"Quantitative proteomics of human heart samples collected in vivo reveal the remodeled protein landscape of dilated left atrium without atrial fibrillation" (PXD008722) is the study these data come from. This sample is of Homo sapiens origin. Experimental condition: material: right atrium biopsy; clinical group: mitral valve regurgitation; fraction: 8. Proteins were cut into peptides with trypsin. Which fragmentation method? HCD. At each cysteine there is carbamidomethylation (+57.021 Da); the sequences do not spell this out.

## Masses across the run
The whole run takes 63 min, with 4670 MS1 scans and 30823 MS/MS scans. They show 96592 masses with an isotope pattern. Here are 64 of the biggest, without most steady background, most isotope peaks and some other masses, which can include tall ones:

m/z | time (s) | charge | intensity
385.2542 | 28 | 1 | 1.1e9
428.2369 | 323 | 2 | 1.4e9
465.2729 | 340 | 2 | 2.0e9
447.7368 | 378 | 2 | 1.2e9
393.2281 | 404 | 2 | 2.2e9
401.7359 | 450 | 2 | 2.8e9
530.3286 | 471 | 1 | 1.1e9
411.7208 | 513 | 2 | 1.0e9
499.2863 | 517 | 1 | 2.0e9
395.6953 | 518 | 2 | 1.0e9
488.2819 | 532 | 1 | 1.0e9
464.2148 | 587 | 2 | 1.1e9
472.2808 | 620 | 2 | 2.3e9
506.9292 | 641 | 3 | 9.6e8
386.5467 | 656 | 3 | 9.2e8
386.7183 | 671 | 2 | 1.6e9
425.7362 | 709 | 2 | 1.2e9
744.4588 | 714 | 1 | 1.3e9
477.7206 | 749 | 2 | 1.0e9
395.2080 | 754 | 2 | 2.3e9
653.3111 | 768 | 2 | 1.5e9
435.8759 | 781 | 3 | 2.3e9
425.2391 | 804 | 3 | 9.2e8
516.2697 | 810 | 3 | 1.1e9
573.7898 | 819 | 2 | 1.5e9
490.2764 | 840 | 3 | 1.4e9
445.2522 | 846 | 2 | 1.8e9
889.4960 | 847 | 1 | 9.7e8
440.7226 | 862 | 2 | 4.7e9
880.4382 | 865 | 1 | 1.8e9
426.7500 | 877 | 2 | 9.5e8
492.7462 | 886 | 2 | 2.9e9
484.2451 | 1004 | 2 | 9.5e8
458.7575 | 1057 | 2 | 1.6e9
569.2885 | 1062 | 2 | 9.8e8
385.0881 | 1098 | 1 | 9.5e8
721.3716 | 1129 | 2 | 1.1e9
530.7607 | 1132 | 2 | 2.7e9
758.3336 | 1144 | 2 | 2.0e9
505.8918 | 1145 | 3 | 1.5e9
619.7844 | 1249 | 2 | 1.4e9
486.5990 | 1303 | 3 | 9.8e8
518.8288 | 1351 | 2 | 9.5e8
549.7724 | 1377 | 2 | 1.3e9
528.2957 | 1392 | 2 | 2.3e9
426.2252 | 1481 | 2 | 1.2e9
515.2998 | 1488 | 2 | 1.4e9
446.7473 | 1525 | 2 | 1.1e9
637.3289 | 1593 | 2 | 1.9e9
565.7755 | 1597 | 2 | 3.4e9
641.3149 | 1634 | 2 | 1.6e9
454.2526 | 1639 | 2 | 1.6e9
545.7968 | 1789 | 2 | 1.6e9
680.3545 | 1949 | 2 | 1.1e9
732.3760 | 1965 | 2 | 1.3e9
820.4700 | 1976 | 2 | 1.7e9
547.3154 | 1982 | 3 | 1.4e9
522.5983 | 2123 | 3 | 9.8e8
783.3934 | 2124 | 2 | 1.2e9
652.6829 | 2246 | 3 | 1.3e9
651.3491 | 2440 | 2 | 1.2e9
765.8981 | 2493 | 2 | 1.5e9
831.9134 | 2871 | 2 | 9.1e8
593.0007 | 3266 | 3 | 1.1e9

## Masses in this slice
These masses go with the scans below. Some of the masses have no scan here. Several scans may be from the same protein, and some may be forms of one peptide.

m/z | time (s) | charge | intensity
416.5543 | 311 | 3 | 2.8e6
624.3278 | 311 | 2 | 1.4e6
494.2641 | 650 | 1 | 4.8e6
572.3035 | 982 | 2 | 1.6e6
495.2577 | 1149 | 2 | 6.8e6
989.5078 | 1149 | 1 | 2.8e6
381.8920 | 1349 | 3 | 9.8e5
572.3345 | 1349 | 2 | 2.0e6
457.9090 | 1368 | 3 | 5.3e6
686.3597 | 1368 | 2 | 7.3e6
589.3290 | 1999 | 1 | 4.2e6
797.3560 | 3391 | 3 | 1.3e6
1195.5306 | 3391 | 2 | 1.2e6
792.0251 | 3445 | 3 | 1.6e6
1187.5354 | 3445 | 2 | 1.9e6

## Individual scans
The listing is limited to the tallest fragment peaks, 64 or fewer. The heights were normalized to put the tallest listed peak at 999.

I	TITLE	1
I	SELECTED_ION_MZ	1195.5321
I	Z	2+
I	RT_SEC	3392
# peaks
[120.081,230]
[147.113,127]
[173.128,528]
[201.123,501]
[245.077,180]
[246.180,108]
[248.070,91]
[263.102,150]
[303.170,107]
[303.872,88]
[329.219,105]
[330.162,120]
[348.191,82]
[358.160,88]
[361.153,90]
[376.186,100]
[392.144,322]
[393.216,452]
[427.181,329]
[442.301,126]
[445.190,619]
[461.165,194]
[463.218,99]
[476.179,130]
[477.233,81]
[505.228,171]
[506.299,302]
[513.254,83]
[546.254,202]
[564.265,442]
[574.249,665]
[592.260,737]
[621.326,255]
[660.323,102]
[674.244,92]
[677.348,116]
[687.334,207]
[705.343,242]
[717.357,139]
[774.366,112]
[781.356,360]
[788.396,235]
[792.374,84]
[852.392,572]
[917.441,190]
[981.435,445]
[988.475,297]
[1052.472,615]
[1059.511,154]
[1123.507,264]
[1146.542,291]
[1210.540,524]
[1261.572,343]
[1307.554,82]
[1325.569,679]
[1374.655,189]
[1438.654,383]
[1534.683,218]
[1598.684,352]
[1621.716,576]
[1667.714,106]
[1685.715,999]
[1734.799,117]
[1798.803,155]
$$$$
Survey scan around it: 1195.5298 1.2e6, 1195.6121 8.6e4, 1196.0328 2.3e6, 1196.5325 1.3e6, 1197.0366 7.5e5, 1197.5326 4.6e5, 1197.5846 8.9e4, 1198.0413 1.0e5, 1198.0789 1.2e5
Identified fragments: 147.113 is y1, 246.180 is y2, 393.216 is y3, 506.299 is y4, 621.326 is y5, 781.356 is y6, 852.392 is y7, 981.435 is y8, 1052.472 is y9, 1123.507 is y10, 1210.540 is y11, 1325.569 is y12, 1438.654 is y13, 1598.684 is y14, 1685.715 is y15, 1798.803 is y16, 201.123 is b2, 330.162 is b3, 445.190 is b4, 592.260 is b5, 705.343 is b6, 792.374 is b7, 329.219 is y3-CH4SO, 376.186 is y3-NH3, 442.301 is y4-CH4SO, 717.357 is y6-CH4SO, 788.396 is y7-CH4SO, 917.441 is y8-CH4SO, 988.475 is y9-CH4SO, 1059.511 is y10-CH4SO, 1146.542 is y11-CH4SO, 1261.572 is y12-CH4SO, 1307.554 is y12-H2O, 1374.655 is y13-CH4SO, 1534.683 is y14-CH4SO, 1621.716 is y15-CH4SO, 1667.714 is y15-H2O, 1734.799 is y16-CH4SO, 427.181 is b4-H2O, 574.249 is b5-H2O, 687.334 is b6-H2O, 774.366 is b7-H2O, 173.128 is a2, 564.265 is a5, 677.348 is a6, 245.077 is int ED, 248.070 is int SC, 263.102 is int DF, 348.191 is int FIS, 358.160 is int IED, 361.153 is int ISC, 392.144 is int EDF, 463.218 is int DFIS, 476.179 is int SCLD, 505.228 is int IEDF, 120.081 is immonium F
Match: SIEDFISCLDSAAEACDIM[+15.9949]VK
P(correct): 99%
Alternatives: none close
Protein: E3 UFM1-protein ligase 1 (UFL1, O94874)

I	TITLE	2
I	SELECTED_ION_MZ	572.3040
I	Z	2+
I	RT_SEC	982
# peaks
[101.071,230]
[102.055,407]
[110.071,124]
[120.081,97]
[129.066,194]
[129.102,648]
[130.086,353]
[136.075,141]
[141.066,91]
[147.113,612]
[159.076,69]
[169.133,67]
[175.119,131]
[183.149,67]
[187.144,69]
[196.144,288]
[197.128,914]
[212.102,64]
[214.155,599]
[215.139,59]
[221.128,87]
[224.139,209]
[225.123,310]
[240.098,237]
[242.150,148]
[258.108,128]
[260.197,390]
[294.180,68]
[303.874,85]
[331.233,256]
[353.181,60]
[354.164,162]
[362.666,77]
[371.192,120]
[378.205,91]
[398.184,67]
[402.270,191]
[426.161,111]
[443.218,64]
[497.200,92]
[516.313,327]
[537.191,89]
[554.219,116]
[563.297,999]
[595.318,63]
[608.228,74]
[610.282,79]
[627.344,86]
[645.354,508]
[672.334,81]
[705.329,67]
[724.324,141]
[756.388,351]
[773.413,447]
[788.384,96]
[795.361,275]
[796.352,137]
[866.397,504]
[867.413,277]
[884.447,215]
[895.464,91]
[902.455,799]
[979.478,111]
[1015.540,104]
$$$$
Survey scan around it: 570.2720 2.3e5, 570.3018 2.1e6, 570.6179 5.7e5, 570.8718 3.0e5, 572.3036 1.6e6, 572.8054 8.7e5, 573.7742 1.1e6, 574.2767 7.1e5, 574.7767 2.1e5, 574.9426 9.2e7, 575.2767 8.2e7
Identified fragments: 147.113 is y1, 260.197 is y2, 331.233 is y3, 402.270 is y4, 516.313 is y5, 645.354 is y6, 773.413 is y7, 902.455 is y8, 1015.540 is y9, 242.150 is b2, 371.192 is b3, 129.102 is y1-H2O, 130.086 is y1-NH3, 627.344 is y6-H2O, 756.388 is y7-NH3, 378.205 is y7-H2O++, 884.447 is y8-H2O, 443.218 is y8-NH3++, 224.139 is b2-H2O, 225.123 is b2-NH3, 353.181 is b3-H2O, 354.164 is b3-NH3, 610.282 is b5-H2O, 724.324 is b6-H2O, 795.361 is b7-H2O, 796.352 is b7-NH3, 866.397 is b8-H2O, 979.478 is b9-H2O, 101.071 is a1, 214.155 is a2, 563.297 is precursor-H2O++, 240.098 is int EQ-H2O, 258.108 is int EQ, 102.055 is immonium E
Match: QLEQENAALK
P(correct): 99%
Alternatives: none close
Protein: Golgin subfamily A member 1 (GOLGA1, Q92805)

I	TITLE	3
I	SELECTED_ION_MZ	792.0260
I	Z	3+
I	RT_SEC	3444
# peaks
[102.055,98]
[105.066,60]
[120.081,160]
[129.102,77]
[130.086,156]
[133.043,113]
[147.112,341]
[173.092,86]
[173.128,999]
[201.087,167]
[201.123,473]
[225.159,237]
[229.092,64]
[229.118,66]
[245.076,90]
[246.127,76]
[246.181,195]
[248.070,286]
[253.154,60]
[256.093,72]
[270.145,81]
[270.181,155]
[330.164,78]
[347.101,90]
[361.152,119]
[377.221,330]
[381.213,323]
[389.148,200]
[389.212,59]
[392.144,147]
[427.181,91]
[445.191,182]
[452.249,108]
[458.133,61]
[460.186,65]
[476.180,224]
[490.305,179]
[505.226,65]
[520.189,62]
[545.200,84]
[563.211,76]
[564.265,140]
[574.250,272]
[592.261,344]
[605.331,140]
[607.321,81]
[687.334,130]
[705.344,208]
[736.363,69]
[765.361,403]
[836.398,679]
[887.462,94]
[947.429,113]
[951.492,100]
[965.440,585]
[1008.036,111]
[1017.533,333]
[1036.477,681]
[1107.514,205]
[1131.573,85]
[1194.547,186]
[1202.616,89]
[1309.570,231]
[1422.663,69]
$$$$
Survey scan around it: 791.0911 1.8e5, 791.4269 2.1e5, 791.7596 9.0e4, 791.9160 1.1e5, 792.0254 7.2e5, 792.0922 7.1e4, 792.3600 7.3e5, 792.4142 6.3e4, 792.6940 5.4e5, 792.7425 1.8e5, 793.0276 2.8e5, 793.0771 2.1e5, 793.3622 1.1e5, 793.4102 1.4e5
Relative to scan 1, the neutral mass is about 15.99 Da lighter. Shared peaks include scan 1's b2, b3, b4, b5, b6, y1 and y2. Shifted by that mass: that scan's y3 to 377.221, y4 to 490.305, y5 to 605.331, y6 to 765.361, y7 to 836.398.
Identified fragments: 147.112 is y1, 246.181 is y2, 377.221 is y3, 490.305 is y4, 605.331 is y5, 765.361 is y6, 836.398 is y7, 965.440 is y8, 1036.477 is y9, 1107.514 is y10, 1194.547 is y11, 1309.570 is y12, 1422.663 is y13, 201.123 is b2, 330.164 is b3, 445.191 is b4, 592.261 is b5, 705.344 is b6, 129.102 is y1-H2O, 130.086 is y1-NH3, 947.429 is y8-H2O, 427.181 is b4-H2O, 574.250 is b5-H2O, 687.334 is b6-H2O, 173.128 is a2, 564.265 is a5, 173.092 is int AE-CO, 201.087 is int AE, 229.118 is int LD, 245.076 is int ED, 248.070 is int SC, 347.101 is int ACD, 361.152 is int ISC, 389.148 is int CLD, 392.144 is int EDF, 460.186 is int ACDI, 476.180 is int SCLD, 505.226 is int IEDF, 520.189 is int CDIM, 102.055 is immonium E, 120.081 is immonium F, 133.043 is immonium C(cam)
Match: SIEDFISCLDSAAEACDIMVK
P(correct): 99%
Alternatives: none close
Protein: E3 UFM1-protein ligase 1 (UFL1, O94874)

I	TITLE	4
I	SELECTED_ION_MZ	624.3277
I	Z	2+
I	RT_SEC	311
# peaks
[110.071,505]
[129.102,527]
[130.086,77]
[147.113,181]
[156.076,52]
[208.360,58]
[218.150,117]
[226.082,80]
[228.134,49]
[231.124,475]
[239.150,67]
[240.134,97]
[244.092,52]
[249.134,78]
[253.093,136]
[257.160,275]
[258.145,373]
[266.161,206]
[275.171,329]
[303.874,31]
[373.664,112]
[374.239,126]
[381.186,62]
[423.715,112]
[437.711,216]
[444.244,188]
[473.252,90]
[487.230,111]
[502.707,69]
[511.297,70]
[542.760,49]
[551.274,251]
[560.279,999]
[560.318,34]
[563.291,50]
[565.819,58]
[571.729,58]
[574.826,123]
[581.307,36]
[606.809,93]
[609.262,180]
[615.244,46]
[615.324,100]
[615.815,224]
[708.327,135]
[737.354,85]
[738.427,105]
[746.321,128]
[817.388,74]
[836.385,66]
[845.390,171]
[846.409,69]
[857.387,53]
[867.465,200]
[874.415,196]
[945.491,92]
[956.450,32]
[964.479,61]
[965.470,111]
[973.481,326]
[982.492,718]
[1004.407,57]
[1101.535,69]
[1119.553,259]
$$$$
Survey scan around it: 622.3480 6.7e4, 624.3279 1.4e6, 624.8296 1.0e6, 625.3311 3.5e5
Identified fragments: 147.113 is y1, 275.171 is y2, 374.239 is y3, 511.297 is y4, 738.427 is y6, 867.465 is y7, 982.492 is y8, 1119.553 is y9, 560.279 is y9++, 266.161 is b2, 381.186 is b3, 737.354 is b6, 874.415 is b7, 437.711 is b7++, 973.481 is b8, 1101.535 is b9, 551.274 is b9++, 129.102 is y1-H2O, 130.086 is y1-NH3, 257.160 is y2-H2O, 258.145 is y2-NH3, 964.479 is y8-H2O, 965.470 is y8-NH3, 249.134 is b2-NH3, 857.387 is b7-NH3, 956.450 is b8-NH3, 542.760 is b9-NH3++, 945.491 is a8, 615.324 is precursor-H2O++, 615.815 is precursor-NH3++, 228.134 is int IN, 253.093 is int HD, 110.071 is immonium H
Match: KHDEINHVQK
P(correct): 99%
Alternatives: none close
Protein: Histone acetyltransferase KAT8 (KAT8, Q9H7Z6)

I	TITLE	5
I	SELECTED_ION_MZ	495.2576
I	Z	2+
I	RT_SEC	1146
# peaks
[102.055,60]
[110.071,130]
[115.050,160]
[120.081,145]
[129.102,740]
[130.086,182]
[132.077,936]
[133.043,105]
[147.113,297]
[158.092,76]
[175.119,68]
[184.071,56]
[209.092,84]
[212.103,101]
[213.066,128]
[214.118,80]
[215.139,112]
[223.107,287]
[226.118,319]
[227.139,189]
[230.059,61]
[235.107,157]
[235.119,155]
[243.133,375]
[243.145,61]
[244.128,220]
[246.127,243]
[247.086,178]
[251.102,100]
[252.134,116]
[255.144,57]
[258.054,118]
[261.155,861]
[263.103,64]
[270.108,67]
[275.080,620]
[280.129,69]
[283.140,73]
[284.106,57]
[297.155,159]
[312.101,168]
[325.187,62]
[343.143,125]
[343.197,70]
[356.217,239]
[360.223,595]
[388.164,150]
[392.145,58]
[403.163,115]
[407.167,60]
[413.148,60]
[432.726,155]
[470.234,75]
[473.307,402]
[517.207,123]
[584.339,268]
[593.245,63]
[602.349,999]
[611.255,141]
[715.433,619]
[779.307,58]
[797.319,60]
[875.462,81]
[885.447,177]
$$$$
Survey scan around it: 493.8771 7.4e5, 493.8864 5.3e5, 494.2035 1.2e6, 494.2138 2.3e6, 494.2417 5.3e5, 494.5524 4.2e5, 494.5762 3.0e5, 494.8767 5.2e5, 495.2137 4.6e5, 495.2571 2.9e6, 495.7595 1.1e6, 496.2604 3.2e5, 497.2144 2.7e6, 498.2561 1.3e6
Identified fragments: 147.113 is y1, 261.155 is y2, 360.223 is y3, 473.307 is y4, 602.349 is y5, 715.433 is y6, 875.462 is y7, 275.080 is b2, 388.164 is b3, 517.207 is b4, 129.102 is y1-H2O, 130.086 is y1-NH3, 243.145 is y2-H2O, 244.128 is y2-NH3, 343.197 is y3-NH3, 584.339 is y5-H2O, 258.054 is b2-NH3, 247.086 is a2, 214.118 is int VN, 215.139 is int IE-CO, 243.133 is int IE, 356.217 is int IEI, 403.163 is int CIE, 102.055 is immonium E, 133.043 is immonium C(cam)
Match: NCIEIVNK
P(correct): 99%
Alternatives: none close
Protein: E3 UFM1-protein ligase 1 (UFL1, O94874)

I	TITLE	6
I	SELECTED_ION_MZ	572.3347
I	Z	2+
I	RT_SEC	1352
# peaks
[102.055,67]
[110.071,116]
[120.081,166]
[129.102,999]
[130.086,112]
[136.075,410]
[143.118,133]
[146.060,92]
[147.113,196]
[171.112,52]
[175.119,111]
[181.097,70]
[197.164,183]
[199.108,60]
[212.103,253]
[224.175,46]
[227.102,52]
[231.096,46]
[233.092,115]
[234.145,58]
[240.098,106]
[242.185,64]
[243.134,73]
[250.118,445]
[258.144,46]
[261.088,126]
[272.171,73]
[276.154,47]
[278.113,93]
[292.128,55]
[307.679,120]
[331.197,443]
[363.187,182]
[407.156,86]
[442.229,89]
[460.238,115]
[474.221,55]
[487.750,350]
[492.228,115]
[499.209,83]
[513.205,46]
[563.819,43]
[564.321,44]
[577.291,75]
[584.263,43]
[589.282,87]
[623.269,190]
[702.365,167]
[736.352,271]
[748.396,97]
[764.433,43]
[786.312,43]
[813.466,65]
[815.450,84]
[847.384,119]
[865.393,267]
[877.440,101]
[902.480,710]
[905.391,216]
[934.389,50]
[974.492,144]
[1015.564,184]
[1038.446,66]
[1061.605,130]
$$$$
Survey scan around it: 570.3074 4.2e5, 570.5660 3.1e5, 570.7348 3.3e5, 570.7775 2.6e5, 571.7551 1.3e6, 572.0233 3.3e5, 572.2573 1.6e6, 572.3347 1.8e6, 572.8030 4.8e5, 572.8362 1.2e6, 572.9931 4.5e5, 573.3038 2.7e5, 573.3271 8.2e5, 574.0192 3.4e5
Identified fragments: 147.113 is y1, 234.145 is y2, 331.197 is y3, 460.238 is y4, 589.282 is y5, 702.365 is y6, 815.450 is y7, 902.480 is y8, 1015.564 is y9, 242.185 is b2, 813.466 is b7, 129.102 is y1-H2O, 130.086 is y1-NH3, 442.229 is y4-H2O, 224.175 is b2-H2O, 563.819 is precursor-NH3++, 102.055 is immonium E, 564.321 is precursor-NH3++ M+1
Match: KISILEEPSK
P(correct): 99%
Alternatives: none close
Protein: SPATS2-like protein (SPATS2L, Q9NUQ6)
Probably co-isolated: NYELMESEK, charge 2, m/z 571.76; its peaks: 276.154 is y2, 278.113 is b2, 363.187 is y3, 407.156 is b3, 492.228 is y4, 623.269 is y5, 736.352 is y6, 865.393 is y7

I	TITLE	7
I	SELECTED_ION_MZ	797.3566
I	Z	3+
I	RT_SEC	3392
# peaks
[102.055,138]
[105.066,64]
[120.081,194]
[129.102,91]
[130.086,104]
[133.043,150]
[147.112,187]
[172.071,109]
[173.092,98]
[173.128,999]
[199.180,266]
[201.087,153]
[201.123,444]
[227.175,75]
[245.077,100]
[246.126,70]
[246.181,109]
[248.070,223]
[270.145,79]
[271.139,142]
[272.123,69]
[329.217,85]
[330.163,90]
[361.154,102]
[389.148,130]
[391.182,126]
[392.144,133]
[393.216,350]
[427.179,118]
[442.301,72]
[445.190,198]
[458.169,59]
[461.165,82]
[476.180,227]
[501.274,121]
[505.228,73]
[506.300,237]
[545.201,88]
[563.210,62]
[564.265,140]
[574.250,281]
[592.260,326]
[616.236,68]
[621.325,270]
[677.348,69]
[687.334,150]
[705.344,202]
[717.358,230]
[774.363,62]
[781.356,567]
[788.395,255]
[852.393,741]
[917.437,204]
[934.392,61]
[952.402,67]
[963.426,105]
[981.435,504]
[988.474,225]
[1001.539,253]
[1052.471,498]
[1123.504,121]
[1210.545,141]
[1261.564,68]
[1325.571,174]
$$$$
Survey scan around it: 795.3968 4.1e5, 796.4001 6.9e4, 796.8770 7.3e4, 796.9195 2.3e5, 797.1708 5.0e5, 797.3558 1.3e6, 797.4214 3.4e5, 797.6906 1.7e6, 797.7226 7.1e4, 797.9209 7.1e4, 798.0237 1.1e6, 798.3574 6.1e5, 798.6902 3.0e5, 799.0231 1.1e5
Same neutral mass as scan 1, at another charge and at about the same time. The peaks in common include scan 1's y5, y6, y7, y8, y9, y10, y11 and y12.
Identified fragments: 147.112 is y1, 246.181 is y2, 393.216 is y3, 506.300 is y4, 621.325 is y5, 781.356 is y6, 391.182 is y6++, 852.393 is y7, 981.435 is y8, 1052.471 is y9, 1123.504 is y10, 1210.545 is y11, 1325.571 is y12, 201.123 is b2, 330.163 is b3, 445.190 is b4, 592.260 is b5, 705.344 is b6, 952.402 is b8, 129.102 is y1-H2O, 130.086 is y1-NH3, 329.217 is y3-CH4SO, 442.301 is y4-CH4SO, 717.358 is y6-CH4SO, 788.395 is y7-CH4SO, 917.437 is y8-CH4SO, 963.426 is y8-H2O, 988.474 is y9-CH4SO, 1261.564 is y12-CH4SO, 427.179 is b4-H2O, 574.250 is b5-H2O, 687.334 is b6-H2O, 774.363 is b7-H2O, 934.392 is b8-H2O, 173.128 is a2, 564.265 is a5, 677.348 is a6, 173.092 is int AE-CO, 201.087 is int AE, 245.077 is int ED, 248.070 is int SC, 272.123 is int AAE, 361.154 is int ISC, 389.148 is int CLD, 392.144 is int EDF, 476.180 is int SCLD, 505.228 is int IEDF, 102.055 is immonium E, 120.081 is immonium F, 133.043 is immonium C(cam)
Match: SIEDFISCLDSAAEACDIM[+15.9949]VK
P(correct): 99%
Alternatives: none close
Protein: E3 UFM1-protein ligase 1 (UFL1, O94874)

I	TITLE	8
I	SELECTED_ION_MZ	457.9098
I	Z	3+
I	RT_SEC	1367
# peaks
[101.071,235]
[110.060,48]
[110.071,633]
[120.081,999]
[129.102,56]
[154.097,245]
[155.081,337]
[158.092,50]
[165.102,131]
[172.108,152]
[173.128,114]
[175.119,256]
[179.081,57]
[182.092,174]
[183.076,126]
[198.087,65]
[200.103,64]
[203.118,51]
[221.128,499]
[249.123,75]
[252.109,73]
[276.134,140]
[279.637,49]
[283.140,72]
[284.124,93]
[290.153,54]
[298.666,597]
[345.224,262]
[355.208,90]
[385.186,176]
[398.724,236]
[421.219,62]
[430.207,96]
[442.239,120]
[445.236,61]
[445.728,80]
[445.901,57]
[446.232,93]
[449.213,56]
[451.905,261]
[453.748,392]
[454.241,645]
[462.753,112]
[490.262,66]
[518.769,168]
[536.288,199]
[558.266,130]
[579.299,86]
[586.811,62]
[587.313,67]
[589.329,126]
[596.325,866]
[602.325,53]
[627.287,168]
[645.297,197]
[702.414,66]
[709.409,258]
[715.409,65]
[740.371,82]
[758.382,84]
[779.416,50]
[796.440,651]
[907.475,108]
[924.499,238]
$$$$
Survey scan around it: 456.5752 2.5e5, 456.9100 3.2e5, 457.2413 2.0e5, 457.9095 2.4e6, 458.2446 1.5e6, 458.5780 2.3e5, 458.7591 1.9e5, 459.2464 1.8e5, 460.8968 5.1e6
Identified fragments: 175.119 is y1, 345.224 is y3, 596.325 is y5, 298.666 is y5++, 709.409 is y6, 355.208 is y6++, 796.440 is y7, 398.724 is y7++, 924.499 is y8, 462.753 is y8++, 536.288 is y9++, 586.811 is y10++, 200.103 is b2, 158.092 is y1-NH3, 442.239 is y4-NH3, 579.299 is y5-NH3, 290.153 is y5-NH3++, 779.416 is y7-NH3, 907.475 is y8-NH3, 453.748 is y8-H2O++, 454.241 is y8-NH3++, 182.092 is b2-H2O, 183.076 is b2-NH3, 283.140 is b3-H2O, 284.124 is b3-NH3, 430.207 is b4-H2O, 558.266 is b5-H2O, 645.297 is b6-H2O, 758.382 is b7-H2O, 101.071 is a1, 172.108 is a2, 451.905 is precursor-H2O+++, 221.128 is int TF-CO, 249.123 is int TF, 252.109 is int HN, 276.134 is int FQ, 110.071 is immonium H, 120.081 is immonium F, 587.313 is y10++ M+1
Match: QATFQSLHNGLR
P(correct): 99%
Alternatives: none close
Protein: Death domain-containing protein CRADD (CRADD, P78560)

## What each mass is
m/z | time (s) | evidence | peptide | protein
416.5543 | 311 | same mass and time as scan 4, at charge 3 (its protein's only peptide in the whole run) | KHDEINHVQK | KAT8 (rests on one peptide)
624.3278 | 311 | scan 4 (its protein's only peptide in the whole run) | KHDEINHVQK | KAT8 (rests on one peptide)
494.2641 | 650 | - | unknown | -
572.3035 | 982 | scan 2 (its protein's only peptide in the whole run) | QLEQENAALK | GOLGA1 (rests on one peptide)
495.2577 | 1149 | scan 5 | NCIEIVNK | UFL1
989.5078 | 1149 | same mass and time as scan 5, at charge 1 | NCIEIVNK | UFL1
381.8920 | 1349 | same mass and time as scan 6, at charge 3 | KISILEEPSK | SPATS2L
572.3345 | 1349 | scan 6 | KISILEEPSK | SPATS2L
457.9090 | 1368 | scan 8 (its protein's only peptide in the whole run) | QATFQSLHNGLR | CRADD (rests on one peptide)
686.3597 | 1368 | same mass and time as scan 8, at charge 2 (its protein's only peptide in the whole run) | QATFQSLHNGLR | CRADD (rests on one peptide)
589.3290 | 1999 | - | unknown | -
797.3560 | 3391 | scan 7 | SIEDFISCLDSAAEACDIM[+15.9949]VK | UFL1
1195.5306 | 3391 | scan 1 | SIEDFISCLDSAAEACDIM[+15.9949]VK | UFL1
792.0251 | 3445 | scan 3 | SIEDFISCLDSAAEACDIMVK | UFL1
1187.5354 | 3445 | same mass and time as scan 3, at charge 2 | SIEDFISCLDSAAEACDIMVK | UFL1

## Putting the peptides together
- Scans 1, 3, 5 and 7: 2 peptides of E3 UFM1-protein ligase 1 (UFL1, O94874). These scans cover residues 31-38 and 634-654 of its 794 residues.